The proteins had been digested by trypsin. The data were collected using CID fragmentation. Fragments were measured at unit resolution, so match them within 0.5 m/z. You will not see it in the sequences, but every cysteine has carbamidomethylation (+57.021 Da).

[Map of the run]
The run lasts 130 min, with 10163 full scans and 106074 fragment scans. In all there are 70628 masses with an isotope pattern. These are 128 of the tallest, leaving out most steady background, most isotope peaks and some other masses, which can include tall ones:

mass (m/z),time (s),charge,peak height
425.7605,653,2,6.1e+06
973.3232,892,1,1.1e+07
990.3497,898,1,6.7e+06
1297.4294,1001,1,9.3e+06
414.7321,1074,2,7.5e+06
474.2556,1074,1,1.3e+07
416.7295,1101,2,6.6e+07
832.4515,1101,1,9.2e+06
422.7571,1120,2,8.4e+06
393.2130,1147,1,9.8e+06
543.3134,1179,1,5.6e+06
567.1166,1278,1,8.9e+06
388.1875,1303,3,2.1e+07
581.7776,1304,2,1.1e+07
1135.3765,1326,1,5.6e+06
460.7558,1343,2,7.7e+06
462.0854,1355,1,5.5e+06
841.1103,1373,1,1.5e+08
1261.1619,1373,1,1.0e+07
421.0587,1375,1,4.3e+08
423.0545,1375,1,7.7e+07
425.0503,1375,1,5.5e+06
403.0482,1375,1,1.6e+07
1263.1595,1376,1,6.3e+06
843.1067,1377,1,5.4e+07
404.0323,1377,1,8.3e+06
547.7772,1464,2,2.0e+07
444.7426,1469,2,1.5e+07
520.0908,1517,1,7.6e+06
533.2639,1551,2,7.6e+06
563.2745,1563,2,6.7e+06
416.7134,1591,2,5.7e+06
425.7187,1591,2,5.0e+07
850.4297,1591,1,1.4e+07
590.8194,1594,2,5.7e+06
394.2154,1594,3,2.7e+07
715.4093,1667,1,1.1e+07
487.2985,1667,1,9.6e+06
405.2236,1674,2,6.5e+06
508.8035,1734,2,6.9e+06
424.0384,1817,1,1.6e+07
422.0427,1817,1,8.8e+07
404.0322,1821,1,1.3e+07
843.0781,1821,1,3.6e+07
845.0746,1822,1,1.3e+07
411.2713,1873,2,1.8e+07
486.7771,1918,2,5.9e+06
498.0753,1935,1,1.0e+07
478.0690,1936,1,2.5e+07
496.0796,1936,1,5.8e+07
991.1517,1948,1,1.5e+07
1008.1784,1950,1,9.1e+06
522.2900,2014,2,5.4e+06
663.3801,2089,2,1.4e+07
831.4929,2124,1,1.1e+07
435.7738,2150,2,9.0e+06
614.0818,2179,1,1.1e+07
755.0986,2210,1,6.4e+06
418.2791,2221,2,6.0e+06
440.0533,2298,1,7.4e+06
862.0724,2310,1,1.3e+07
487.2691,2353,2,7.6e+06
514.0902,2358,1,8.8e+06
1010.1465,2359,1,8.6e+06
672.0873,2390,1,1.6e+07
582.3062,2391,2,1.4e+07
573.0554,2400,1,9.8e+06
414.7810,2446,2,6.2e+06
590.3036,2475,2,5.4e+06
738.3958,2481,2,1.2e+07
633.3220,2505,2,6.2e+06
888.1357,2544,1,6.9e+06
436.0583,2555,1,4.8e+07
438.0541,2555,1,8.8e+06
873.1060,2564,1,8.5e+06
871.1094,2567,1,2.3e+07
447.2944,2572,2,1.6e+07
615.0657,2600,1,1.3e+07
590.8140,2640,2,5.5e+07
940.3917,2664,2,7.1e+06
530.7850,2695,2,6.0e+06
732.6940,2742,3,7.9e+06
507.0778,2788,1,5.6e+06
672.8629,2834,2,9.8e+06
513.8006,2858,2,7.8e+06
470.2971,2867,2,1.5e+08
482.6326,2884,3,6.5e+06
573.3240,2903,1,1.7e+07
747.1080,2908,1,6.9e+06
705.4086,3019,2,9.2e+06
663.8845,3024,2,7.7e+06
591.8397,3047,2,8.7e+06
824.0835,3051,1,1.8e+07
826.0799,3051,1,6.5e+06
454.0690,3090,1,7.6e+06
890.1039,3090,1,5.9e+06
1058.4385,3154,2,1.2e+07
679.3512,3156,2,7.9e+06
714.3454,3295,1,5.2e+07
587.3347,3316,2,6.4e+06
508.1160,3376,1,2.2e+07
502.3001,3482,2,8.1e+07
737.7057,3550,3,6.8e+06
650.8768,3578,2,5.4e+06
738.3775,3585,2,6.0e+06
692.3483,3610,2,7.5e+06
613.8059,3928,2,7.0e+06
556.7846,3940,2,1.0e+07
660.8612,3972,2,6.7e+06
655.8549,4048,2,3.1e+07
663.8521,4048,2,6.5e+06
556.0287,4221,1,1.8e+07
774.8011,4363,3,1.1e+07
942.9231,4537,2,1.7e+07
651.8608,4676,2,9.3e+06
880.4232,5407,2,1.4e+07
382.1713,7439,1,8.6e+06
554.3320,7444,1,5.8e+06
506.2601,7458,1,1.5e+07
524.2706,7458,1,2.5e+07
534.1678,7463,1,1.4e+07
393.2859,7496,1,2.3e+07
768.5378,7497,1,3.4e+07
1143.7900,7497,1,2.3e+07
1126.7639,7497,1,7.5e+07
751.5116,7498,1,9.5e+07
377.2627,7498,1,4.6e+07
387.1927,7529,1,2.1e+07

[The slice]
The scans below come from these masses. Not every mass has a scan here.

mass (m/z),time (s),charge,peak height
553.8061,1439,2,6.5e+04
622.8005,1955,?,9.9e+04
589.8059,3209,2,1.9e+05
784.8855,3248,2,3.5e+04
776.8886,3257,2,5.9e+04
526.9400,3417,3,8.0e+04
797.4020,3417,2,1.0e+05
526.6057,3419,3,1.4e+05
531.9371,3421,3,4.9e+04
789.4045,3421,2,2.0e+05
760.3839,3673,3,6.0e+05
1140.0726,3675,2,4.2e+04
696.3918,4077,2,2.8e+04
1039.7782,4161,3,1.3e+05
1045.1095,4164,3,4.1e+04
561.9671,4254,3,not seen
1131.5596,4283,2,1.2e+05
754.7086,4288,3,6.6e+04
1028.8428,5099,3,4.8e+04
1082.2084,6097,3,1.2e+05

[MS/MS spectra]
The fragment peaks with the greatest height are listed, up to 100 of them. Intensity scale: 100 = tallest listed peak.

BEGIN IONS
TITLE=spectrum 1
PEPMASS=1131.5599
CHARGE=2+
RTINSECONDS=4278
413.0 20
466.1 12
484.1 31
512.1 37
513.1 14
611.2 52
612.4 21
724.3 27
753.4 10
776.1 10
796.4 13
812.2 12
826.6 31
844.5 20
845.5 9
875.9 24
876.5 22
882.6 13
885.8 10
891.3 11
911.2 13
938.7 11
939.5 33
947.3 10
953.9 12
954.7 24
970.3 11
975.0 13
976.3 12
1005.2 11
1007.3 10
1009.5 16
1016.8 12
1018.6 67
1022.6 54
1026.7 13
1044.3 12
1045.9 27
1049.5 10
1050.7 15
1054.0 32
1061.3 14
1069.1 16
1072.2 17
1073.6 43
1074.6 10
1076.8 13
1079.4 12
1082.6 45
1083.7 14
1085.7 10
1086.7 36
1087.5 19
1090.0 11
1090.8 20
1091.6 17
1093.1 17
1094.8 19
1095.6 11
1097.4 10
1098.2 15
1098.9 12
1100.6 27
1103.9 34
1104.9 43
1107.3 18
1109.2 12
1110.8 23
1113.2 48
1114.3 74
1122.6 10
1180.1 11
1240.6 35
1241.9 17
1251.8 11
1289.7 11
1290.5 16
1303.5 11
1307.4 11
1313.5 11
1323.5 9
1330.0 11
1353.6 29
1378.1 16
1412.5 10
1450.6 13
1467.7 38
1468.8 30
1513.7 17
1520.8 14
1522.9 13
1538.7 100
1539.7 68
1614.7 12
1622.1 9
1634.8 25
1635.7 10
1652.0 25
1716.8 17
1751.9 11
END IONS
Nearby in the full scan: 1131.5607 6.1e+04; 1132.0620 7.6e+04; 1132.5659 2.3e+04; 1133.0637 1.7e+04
Candidate: [Gln->pyro-Glu]-QDEGVVIANLDADKYTSLAEK
Probability: 99%
Identified fragments: {"939.5": "y8+", "1240.6": "y11+", "1353.6": "y12+", "1467.7": "y13+", "1538.7": "y14+", "1652.0": "y15+", "826.6": "y15++", "1018.6": "y19++", "413.0": "b4+", "512.1": "b5+", "611.2": "b6+", "724.3": "b7+", "1022.6": "b10+", "1323.5": "b13+", "1614.7": "b15+", "1450.6": "y13-NH3+", "1634.8": "y15-NH3+", "891.3": "b9-H2O+", "484.1": "a5+", "1122.6": "precursor-H2O++", "513.1": "b5+ 13C", "1468.8": "y13+ 13C", "1539.7": "y14+ 13C", "1635.7": "y15-NH3+ 13C"}

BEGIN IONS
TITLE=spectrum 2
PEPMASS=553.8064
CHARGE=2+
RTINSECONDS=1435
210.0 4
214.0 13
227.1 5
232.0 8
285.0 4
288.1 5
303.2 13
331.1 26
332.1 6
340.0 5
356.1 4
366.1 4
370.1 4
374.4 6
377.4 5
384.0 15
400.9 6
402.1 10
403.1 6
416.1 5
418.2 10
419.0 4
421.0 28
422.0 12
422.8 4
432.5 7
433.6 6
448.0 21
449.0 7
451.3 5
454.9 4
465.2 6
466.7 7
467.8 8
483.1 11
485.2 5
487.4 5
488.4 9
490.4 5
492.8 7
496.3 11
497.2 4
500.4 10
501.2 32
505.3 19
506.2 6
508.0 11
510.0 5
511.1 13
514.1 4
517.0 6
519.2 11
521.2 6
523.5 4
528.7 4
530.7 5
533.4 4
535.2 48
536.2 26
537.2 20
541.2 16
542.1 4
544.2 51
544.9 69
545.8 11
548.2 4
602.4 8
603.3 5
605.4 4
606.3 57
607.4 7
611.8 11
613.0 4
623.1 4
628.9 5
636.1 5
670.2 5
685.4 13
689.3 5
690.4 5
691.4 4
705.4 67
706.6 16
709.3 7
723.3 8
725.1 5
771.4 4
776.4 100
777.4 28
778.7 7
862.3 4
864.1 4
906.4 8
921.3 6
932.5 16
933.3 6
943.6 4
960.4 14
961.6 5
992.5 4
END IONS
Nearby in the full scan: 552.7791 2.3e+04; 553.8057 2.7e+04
Candidate: SSGVAVTSTAVK
Probability: 99%
Identified fragments: {"418.2": "y4+", "505.3": "y5+", "606.3": "y6+", "705.4": "y7+", "776.4": "y8+", "932.5": "y10+", "232.0": "b3+", "331.1": "b4+", "402.1": "b5+", "501.2": "b6+", "689.3": "b8+", "960.4": "b11+", "214.0": "b3-H2O+", "303.2": "a4+", "544.9": "precursor-H2O++", "506.2": "y5+ 13C", "607.4": "y6+ 13C", "777.4": "y8+ 13C"}

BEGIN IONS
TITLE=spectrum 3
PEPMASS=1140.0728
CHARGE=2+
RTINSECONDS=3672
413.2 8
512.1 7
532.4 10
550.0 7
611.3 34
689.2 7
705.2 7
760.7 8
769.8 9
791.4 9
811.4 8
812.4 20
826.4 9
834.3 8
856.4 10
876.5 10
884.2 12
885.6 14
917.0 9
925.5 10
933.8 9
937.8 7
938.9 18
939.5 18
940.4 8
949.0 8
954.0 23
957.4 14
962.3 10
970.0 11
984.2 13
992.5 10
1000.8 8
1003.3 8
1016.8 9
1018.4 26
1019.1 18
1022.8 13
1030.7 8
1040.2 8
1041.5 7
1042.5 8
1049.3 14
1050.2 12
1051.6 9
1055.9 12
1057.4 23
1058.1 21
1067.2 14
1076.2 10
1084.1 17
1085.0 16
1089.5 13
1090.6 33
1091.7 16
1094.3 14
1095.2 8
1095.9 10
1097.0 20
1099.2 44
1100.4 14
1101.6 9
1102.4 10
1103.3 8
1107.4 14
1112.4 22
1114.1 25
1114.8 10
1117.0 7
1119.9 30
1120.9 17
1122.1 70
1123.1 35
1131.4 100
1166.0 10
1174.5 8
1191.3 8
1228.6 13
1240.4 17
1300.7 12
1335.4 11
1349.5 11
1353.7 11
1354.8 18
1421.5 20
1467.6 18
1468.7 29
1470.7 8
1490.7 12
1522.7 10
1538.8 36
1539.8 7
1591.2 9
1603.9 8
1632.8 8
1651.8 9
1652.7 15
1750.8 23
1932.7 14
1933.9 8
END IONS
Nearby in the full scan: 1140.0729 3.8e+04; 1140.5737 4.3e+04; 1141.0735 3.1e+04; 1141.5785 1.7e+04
Compared with scan 1, this peptide measures about 17.03 Da heavier. Recurring here: scan 1's y8+, y12+, y13+, y14+, y15+ and y15++.
Candidate: QDEGVVIANLDADKYTSLAEK
Probability: 99%
Identified fragments: {"811.4": "y7+", "939.5": "y8+", "1353.7": "y12+", "1467.6": "y13+", "1538.8": "y14+", "1651.8": "y15+", "826.4": "y15++", "1750.8": "y16+", "925.5": "y17++", "954.0": "y18++", "1076.2": "y20++", "812.4": "b8+", "1468.7": "b14+", "512.1": "b5-NH3+", "611.3": "b6-NH3+", "1603.9": "a15+", "1067.2": "b20++ or y20-H2O++", "1131.4": "precursor-H2O++", "940.4": "y8+ 13C", "1539.8": "y14+ 13C"}

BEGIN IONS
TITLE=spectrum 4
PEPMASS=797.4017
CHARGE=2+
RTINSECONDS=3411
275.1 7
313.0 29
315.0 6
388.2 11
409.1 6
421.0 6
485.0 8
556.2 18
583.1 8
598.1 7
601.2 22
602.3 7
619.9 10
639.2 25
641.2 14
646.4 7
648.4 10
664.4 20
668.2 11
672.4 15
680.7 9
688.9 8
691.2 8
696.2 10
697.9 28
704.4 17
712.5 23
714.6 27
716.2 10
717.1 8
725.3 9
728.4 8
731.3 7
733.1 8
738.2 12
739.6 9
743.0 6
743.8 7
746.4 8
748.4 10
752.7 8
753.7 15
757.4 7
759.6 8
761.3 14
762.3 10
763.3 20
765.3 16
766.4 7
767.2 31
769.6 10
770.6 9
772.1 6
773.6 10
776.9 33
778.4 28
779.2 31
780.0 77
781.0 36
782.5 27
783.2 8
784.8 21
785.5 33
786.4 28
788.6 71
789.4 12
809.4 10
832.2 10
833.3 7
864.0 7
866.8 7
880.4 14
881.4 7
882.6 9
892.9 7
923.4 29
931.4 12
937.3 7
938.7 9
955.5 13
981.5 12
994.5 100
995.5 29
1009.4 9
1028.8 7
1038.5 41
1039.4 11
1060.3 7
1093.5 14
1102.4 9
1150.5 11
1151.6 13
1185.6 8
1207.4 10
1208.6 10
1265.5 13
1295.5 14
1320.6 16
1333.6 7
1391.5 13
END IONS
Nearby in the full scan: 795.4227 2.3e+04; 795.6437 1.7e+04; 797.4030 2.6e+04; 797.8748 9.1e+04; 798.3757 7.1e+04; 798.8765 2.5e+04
Candidate: AVQSGLGTAAVMVM[Oxidation]DK
Probability: 75%
Close rivals: AVQSGLGTAAVM[Oxidation]VMDK (25%)
Identified fragments (top candidate): {"409.1": "y3+", "639.2": "y5+", "738.2": "y6+", "809.4": "y7+", "880.4": "y8+", "981.5": "y9+", "1038.5": "y10+", "1151.6": "y11+", "1295.5": "y13+", "648.4": "y13++", "712.5": "y14++", "556.2": "b6+", "785.5": "b9+", "955.5": "b11+", "1185.6": "b13+", "767.2": "b9-H2O+", "757.4": "a9+", "788.6": "precursor-H2O++", "881.4": "y8+ 13C", "1039.4": "y10+ 13C"}

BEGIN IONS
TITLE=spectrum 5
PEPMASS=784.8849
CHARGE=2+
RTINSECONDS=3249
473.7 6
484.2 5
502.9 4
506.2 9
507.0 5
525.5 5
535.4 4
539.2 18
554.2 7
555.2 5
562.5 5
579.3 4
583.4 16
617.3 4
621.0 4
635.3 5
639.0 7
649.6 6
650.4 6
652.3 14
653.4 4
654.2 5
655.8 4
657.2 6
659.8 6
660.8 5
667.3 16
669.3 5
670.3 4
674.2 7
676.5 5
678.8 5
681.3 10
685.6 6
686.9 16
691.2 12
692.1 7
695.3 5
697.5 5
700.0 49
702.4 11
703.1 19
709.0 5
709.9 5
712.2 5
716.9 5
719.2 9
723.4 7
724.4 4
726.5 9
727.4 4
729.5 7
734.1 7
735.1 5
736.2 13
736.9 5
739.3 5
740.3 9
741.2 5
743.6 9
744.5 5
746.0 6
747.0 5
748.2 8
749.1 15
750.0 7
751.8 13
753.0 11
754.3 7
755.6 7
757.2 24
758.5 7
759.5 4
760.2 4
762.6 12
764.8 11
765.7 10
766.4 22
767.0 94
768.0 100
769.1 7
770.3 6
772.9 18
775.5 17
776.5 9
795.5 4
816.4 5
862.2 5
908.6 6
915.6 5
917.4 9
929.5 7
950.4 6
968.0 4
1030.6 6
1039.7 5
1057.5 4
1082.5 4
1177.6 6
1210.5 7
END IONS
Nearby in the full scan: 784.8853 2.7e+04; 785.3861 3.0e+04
Candidate: AVTSGDCLLIM[Oxidation]GSTK
Probability: 98%
Identified fragments: {"539.2": "y5+", "652.3": "y6+", "1210.5": "y11+", "700.0": "y13++", "691.2": "b7+", "917.4": "b9+", "1030.6": "b10+", "1177.6": "b11+", "653.4": "y6+ 13C"}

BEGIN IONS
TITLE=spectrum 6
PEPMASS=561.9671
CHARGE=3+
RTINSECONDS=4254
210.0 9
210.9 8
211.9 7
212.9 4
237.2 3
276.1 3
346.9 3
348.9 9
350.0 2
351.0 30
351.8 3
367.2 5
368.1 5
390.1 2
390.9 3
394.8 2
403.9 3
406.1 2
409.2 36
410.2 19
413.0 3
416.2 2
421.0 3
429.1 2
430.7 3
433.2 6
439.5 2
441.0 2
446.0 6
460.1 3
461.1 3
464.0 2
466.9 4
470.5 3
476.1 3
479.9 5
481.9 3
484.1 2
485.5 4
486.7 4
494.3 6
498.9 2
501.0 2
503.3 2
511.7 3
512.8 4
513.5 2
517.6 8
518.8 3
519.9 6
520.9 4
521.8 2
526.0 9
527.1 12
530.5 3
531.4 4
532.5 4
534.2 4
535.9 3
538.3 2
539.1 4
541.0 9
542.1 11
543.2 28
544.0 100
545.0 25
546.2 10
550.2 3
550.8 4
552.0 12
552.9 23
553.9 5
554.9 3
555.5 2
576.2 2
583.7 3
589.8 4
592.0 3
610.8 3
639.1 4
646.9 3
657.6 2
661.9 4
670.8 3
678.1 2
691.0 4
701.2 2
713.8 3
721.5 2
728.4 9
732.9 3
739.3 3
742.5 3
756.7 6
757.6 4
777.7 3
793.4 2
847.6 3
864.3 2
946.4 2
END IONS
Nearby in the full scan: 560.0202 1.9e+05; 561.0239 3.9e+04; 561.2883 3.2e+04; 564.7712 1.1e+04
Candidate: not identified

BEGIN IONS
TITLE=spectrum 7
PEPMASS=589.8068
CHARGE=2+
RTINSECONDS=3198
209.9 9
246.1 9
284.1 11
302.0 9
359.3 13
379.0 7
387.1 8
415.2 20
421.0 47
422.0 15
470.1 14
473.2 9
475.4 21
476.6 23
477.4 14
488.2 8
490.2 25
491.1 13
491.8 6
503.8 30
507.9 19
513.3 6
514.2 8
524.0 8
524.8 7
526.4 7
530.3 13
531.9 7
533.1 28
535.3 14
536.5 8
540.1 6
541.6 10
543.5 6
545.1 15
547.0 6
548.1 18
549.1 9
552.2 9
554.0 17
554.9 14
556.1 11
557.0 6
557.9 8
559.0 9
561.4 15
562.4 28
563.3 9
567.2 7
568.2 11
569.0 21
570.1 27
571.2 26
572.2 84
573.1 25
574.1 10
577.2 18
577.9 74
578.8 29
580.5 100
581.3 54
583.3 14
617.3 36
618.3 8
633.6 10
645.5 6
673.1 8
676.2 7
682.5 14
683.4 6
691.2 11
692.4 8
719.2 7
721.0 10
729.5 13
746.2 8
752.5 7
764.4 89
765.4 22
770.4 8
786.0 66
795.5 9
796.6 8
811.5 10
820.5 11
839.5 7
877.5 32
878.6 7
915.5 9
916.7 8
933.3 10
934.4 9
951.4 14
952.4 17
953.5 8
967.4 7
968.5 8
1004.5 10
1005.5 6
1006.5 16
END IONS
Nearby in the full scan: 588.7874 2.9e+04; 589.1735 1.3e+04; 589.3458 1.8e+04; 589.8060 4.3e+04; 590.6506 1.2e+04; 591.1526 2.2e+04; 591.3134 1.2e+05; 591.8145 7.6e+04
Candidate: ATEIFEEIAR
Probability: 99%
Identified fragments: {"246.1": "y2+", "359.3": "y3+", "488.2": "y4+", "617.3": "y5+", "764.4": "y6+", "877.5": "y7+", "1006.5": "y8+", "503.8": "y8++", "415.2": "b4+", "562.4": "b5+", "1004.5": "b9+", "284.1": "b3-H2O+", "915.5": "b8-H2O+", "580.5": "precursor-H2O++", "563.3": "b5+ 13C", "618.3": "y5+ 13C", "765.4": "y6+ 13C", "878.6": "y7+ 13C", "1005.5": "b9+ 13C"}

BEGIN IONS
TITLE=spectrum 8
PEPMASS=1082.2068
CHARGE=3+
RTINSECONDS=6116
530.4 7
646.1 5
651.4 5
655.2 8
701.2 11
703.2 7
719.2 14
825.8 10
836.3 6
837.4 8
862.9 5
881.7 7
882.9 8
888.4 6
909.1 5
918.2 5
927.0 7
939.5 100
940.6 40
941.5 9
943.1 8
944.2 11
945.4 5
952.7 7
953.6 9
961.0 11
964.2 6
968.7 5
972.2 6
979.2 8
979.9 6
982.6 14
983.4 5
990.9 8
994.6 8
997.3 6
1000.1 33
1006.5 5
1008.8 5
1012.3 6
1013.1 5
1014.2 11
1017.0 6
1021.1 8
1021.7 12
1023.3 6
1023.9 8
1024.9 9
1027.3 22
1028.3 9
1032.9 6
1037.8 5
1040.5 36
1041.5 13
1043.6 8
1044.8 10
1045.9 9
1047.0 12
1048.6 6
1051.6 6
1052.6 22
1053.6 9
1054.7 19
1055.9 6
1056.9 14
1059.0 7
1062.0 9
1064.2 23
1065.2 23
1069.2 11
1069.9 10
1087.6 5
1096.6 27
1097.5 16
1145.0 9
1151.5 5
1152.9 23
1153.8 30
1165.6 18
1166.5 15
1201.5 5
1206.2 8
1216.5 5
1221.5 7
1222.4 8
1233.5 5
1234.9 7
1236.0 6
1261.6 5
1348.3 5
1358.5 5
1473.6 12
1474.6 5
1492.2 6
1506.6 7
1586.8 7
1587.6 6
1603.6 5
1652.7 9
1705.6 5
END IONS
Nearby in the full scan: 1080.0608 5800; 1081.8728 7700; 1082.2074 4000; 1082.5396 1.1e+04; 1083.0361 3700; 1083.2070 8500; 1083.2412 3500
Candidate: GFDGGDAVDPTSLLTEECDVLIPAALGGVINK as its M+1 isotope
Probability: 90%
Identified fragments: {"530.4": "y5+", "939.5": "y10+", "1052.6": "y11+", "1165.6": "y12+", "1006.5": "y19++", "1348.3": "y26++", "719.2": "b8+", "1096.6": "b21++", "1152.9": "b22++", "1201.5": "b23++", "1492.2": "b30++", "701.2": "b8-H2O+", "940.6": "y10+ 13C", "1053.6": "y11+ 13C", "1166.5": "y12+ 13C"}

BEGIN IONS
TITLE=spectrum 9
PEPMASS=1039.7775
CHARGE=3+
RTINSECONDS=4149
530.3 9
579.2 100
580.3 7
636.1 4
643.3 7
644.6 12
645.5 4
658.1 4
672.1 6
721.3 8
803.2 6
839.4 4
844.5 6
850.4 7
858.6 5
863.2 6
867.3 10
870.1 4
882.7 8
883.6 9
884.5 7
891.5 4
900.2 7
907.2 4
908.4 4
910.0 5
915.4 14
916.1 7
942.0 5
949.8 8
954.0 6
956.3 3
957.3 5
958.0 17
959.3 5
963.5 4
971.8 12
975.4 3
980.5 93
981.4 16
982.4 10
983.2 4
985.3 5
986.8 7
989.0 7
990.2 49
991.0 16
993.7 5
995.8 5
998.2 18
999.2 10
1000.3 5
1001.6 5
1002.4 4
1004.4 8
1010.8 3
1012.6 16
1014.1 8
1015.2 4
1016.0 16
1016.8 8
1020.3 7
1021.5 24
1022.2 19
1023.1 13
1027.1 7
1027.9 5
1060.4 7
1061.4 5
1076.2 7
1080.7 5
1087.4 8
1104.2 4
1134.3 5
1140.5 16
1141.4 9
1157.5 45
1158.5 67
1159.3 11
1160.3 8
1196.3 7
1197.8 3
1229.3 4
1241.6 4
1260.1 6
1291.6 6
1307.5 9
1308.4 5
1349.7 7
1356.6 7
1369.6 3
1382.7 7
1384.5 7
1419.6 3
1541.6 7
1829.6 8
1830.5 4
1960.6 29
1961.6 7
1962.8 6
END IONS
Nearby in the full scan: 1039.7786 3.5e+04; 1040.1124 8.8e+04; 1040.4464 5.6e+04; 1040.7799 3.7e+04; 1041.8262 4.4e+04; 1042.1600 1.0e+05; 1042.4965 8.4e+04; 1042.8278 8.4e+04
Candidate: LGLSIDEDDEAPENDTDMPPLEDDAGESK
Probability: 90%
Identified fragments: {"721.3": "y7+", "850.4": "y8+", "1060.4": "y10+", "1157.5": "y11+", "579.2": "y11++", "644.6": "y12++", "867.3": "y16++", "980.5": "y18++", "1016.0": "y19++", "1080.7": "y20++", "1260.1": "y23++", "1087.4": "b10+", "1158.5": "b11+", "1384.5": "b13+", "1829.6": "b17+", "915.4": "b17++", "1960.6": "b18+", "1140.5": "b11-H2O+ or y11-NH3+", "1061.4": "y10+ 13C", "1159.3": "b11+ 13C", "1830.5": "b17+ 13C", "1961.6": "b18+ 13C"}

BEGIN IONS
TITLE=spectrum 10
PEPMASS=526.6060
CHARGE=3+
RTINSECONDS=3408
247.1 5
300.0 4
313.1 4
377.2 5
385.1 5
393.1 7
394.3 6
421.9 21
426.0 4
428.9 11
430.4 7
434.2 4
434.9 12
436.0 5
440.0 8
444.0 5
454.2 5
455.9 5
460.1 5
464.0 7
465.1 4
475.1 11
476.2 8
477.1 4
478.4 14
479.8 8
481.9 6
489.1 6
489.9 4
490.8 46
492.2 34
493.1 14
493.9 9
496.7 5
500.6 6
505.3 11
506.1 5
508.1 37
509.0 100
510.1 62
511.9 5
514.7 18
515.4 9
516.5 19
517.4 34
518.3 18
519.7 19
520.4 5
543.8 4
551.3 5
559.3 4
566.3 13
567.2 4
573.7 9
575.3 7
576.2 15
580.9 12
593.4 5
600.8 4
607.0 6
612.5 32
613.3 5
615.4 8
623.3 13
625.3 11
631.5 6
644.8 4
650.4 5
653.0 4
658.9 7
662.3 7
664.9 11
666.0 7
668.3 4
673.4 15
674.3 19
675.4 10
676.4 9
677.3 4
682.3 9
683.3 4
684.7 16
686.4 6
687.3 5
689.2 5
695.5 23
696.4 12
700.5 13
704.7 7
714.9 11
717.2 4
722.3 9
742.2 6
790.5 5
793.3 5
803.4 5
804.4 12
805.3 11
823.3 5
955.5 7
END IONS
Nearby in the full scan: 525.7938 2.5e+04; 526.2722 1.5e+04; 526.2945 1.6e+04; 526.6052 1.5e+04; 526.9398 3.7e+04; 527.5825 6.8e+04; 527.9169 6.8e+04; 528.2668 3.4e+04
Candidate: AVQSGLGTAAVMVMDK
Probability: 90%
Identified fragments: {"492.2": "y4+", "623.3": "y5+", "722.3": "y6+", "793.3": "y7+", "428.9": "b10++", "955.5": "b11+", "478.4": "b11++", "493.1": "y4+ 13C"}

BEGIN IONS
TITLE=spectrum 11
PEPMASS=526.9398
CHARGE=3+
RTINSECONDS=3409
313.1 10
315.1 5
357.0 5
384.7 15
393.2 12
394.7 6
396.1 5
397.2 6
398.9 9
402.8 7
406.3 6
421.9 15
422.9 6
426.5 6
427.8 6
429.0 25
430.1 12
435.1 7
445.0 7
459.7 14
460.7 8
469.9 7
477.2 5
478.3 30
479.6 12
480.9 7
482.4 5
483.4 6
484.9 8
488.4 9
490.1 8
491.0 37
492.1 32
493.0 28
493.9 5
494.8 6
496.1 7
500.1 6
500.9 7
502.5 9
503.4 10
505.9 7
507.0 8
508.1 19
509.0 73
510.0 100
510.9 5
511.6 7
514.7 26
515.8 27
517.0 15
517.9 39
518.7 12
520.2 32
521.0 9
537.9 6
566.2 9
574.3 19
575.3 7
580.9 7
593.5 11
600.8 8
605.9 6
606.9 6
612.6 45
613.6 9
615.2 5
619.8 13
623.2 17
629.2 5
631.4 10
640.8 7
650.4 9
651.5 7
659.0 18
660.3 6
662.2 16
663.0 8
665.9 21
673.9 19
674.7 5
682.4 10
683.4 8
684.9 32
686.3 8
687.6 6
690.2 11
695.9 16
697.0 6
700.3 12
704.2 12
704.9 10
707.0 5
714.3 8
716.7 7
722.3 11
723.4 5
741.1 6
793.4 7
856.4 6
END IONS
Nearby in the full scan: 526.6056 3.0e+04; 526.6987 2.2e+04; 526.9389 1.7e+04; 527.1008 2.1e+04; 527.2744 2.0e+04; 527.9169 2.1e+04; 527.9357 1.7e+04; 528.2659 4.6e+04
Candidate: AVQSGLGTAAVMVMDK as its M+1 isotope
Probability: 90%
Identified fragments: {"393.2": "y3+", "623.2": "y5+", "722.3": "y6+", "793.4": "y7+", "714.3": "b8+", "856.4": "b10+", "429.0": "b10++", "478.3": "b11++", "593.5": "b13++", "659.0": "b14++", "723.4": "y6+ 13C"}

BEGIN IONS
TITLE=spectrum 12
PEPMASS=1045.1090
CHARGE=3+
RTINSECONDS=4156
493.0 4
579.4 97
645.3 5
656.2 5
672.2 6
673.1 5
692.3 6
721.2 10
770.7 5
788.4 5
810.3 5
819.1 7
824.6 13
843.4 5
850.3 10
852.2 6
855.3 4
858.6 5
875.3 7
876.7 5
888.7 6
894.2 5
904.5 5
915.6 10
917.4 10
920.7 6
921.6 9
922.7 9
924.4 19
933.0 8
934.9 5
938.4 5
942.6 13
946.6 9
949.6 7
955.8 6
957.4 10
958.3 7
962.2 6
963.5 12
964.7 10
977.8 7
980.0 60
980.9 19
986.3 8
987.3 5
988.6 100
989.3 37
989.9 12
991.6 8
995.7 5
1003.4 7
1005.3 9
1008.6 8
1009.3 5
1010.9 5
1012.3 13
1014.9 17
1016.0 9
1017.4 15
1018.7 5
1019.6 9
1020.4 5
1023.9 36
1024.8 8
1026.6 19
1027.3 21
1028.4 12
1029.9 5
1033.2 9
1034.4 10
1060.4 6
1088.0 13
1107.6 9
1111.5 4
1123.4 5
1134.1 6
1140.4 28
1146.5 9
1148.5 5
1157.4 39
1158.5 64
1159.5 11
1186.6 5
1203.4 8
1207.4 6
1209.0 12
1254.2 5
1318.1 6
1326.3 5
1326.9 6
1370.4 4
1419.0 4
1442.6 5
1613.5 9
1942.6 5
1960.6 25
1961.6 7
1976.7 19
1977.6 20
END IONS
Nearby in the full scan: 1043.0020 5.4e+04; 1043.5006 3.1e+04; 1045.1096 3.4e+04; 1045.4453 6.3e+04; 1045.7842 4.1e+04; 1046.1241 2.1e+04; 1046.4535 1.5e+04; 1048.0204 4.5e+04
Relative to scan 9, this peptide measures about 15.99 Da heavier. Shared peaks include scan 9's b11+, b17++, y7+, y8+, y10+, y11+ and y11++. Moved by the same mass, divided by the ion's charge: scan 9's b18+ to 1976.7, y16++ to 875.3, y18++ to 988.6, y19++ to 1023.9.
Candidate: LGLSIDEDDEAPENDTDM[Oxidation]PPLEDDAGESK
Probability: 90%
Identified fragments: {"721.2": "y7+", "850.3": "y8+", "963.5": "y9+", "1060.4": "y10+", "1157.4": "y11+", "579.4": "y11++", "875.3": "y16++", "988.6": "y18++", "1023.9": "y19++", "1203.4": "y22++", "843.4": "b8+", "1158.5": "b11+", "1613.5": "b15+", "915.6": "b17++", "1976.7": "b18+", "1014.9": "y19-H2O++", "980.0": "b18-H2O++", "1140.4": "b11-H2O+ or y11-NH3+", "1159.5": "b11+ 13C", "1977.6": "b18+ 13C"}

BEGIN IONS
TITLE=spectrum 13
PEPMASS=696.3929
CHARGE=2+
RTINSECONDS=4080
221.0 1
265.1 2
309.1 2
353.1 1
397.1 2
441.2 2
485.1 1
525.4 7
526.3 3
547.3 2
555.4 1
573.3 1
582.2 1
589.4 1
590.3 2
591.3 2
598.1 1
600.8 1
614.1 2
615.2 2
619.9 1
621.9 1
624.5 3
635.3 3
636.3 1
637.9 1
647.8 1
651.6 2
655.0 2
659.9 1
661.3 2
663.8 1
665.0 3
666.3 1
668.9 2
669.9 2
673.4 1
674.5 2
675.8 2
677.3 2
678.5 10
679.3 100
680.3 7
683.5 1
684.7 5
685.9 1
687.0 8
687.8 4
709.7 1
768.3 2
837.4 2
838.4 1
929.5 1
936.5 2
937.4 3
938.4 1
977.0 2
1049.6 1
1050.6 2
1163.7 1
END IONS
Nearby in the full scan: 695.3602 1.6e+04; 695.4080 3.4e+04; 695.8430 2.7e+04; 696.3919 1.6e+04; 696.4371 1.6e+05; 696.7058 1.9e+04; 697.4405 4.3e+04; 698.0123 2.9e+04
Candidate: VNELVYDVLISK
Probability: 90%
Identified fragments: {"674.5": "y6+", "837.4": "y7+", "936.5": "y8+", "525.4": "y9++", "687.0": "precursor-H2O++", "838.4": "y7+ 13C"}

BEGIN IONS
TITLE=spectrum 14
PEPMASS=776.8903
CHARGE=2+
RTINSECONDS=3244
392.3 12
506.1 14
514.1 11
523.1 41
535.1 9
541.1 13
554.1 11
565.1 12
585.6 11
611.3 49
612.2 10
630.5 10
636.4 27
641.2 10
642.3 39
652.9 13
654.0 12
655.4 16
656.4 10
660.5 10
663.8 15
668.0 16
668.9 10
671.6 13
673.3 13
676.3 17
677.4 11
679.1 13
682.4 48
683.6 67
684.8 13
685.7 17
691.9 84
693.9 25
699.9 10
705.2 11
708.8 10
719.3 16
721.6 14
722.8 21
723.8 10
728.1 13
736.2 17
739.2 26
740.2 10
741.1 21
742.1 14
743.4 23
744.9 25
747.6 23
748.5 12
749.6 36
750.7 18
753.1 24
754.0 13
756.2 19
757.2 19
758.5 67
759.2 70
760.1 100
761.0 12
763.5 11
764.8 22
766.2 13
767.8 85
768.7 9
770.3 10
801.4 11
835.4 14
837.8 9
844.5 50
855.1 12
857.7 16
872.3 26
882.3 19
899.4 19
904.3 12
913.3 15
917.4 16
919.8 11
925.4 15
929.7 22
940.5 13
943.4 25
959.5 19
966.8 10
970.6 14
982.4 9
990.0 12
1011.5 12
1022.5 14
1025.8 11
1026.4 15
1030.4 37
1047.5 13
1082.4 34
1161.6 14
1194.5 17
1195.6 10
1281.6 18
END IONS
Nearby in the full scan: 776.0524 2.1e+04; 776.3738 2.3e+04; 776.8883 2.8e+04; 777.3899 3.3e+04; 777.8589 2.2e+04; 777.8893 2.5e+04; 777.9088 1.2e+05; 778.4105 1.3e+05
Against scan 5, the neutral mass is about 15.99 Da lighter. The peaks in common include that scan's b9+ and b10+. Shifted by that mass, divided by the ion's charge: scan 5's b11+ to 1161.6, y5+ to 523.1, y6+ to 636.4, y11+ to 1194.5, y13++ to 691.9.
Candidate: AVTSGDCLLIMGSTK
Probability: 99%
Identified fragments: {"392.3": "y4+", "523.1": "y5+", "636.4": "y6+", "749.6": "y7+", "1022.5": "y9+", "1194.5": "y11+", "1281.6": "y12+", "691.9": "y13++", "917.4": "b9+", "1030.4": "b10+", "1161.6": "b11+", "673.3": "b7-H2O+", "899.4": "b9-H2O+", "767.8": "precursor-H2O++", "750.7": "y7+ 13C", "1195.6": "y11+ 13C"}

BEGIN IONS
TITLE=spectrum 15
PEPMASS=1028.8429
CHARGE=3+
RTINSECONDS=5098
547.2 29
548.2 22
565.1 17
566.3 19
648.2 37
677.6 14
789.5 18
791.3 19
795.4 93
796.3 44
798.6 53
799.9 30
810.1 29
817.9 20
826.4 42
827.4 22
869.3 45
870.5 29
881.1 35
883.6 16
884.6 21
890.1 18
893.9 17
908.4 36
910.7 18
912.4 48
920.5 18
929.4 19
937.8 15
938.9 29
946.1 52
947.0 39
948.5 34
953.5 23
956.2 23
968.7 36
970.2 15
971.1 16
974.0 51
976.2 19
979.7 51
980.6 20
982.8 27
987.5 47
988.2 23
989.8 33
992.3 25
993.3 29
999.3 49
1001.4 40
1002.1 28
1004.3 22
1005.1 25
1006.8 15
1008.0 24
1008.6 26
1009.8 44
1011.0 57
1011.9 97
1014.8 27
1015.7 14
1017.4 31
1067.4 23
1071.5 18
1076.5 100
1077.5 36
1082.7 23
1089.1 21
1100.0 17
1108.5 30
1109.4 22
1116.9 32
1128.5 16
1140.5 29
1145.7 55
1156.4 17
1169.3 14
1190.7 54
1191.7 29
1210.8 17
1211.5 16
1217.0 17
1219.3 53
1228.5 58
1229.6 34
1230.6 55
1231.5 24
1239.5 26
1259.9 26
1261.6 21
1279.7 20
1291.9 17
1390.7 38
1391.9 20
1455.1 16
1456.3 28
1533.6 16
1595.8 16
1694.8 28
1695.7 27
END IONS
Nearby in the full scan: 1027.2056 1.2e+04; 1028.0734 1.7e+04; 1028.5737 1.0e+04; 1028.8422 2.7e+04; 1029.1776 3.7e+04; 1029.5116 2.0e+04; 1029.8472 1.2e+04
Candidate: LFTGFSTDPTTADQLVEANPAIFTGSEVR
Probability: 99%
Identified fragments: {"547.2": "y5+", "648.2": "y6+", "795.4": "y7+", "908.4": "y8+", "979.7": "y9+", "1076.5": "y10+", "1190.7": "y11+", "1261.6": "y12+", "1390.7": "y13+", "1009.8": "y19++", "1108.5": "y21++", "1217.0": "y23++", "566.3": "b5+", "869.3": "b8+", "1067.4": "b10+", "1239.5": "b12+", "1595.8": "b15+", "798.6": "b15++", "1694.8": "b16+", "912.4": "b17++", "1005.1": "b19++", "1089.1": "b21++", "1145.7": "b22++", "1219.3": "b23++", "796.3": "y7+ 13C", "980.6": "y9+ 13C", "1077.5": "y10+ 13C", "1191.7": "y11+ 13C", "1695.7": "b16+ 13C"}

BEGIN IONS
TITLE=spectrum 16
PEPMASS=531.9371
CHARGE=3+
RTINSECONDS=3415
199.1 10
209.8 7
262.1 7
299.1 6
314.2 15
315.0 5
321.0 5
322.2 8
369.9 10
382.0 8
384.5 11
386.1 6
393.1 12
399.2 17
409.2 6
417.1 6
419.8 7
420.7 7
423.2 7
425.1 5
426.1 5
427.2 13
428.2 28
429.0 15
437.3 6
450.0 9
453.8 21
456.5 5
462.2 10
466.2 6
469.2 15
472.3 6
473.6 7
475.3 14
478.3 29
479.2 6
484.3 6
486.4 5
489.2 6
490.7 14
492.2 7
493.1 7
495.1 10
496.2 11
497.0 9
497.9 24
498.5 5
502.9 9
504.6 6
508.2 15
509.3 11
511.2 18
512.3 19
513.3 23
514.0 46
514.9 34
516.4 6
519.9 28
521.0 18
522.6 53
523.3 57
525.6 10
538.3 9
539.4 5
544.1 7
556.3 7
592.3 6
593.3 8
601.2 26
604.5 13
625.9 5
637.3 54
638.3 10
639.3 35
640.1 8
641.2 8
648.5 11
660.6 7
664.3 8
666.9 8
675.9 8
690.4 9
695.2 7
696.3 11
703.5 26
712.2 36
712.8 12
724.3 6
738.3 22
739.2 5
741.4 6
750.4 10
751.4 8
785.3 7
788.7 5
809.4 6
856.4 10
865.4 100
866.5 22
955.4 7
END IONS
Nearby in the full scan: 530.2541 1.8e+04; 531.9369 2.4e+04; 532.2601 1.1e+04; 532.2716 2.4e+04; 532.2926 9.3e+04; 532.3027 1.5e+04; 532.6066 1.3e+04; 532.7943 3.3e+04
Relative to scan 10, this peptide measures about 15.99 Da heavier. Shared peaks include scan 10's b11+ and b11++. Moved by the same mass: that scan's y4+ to 508.2, y5+ to 639.3, y6+ to 738.3, y7+ to 809.4.
Candidate: AVQSGLGTAAVMVM[Oxidation]DK
Probability: 75%
Close rivals: AVQSGLGTAAVM[Oxidation]VMDK (20%)
Identified fragments (top candidate): {"262.1": "y2+", "409.2": "y3+", "508.2": "y4+", "639.3": "y5+", "738.3": "y6+", "369.9": "y6++", "809.4": "y7+", "519.9": "y10++", "648.5": "y13++", "712.2": "y14++", "299.1": "b3+", "386.1": "b4+", "556.3": "b6+", "785.3": "b9+", "393.1": "b9++", "856.4": "b10+", "955.4": "b11+", "478.3": "b11++", "538.3": "b6-H2O+", "739.2": "y6+ 13C"}

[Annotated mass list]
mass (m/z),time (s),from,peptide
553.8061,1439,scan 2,SSGVAVTSTAVK
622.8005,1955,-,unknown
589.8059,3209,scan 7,ATEIFEEIAR
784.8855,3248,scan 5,AVTSGDCLLIM[Oxidation]GSTK
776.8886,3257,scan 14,AVTSGDCLLIMGSTK
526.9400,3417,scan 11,AVQSGLGTAAVMVMDK as its M+1 isotope
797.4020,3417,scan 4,AVQSGLGTAAVMVM[Oxidation]DK (site uncertain)
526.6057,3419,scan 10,AVQSGLGTAAVMVMDK
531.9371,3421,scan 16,AVQSGLGTAAVMVM[Oxidation]DK (site uncertain)
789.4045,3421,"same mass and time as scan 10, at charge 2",AVQSGLGTAAVMVMDK
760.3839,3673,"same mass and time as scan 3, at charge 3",QDEGVVIANLDADKYTSLAEK
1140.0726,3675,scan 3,QDEGVVIANLDADKYTSLAEK
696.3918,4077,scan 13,VNELVYDVLISK
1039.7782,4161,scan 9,LGLSIDEDDEAPENDTDMPPLEDDAGESK
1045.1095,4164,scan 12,LGLSIDEDDEAPENDTDM[Oxidation]PPLEDDAGESK
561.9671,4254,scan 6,unknown
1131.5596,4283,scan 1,[Gln->pyro-Glu]-QDEGVVIANLDADKYTSLAEK
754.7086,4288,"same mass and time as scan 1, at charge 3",[Gln->pyro-Glu]-QDEGVVIANLDADKYTSLAEK
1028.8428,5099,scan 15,LFTGFSTDPTTADQLVEANPAIFTGSEVR
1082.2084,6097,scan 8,GFDGGDAVDPTSLLTEECDVLIPAALGGVINK as its M+1 isotope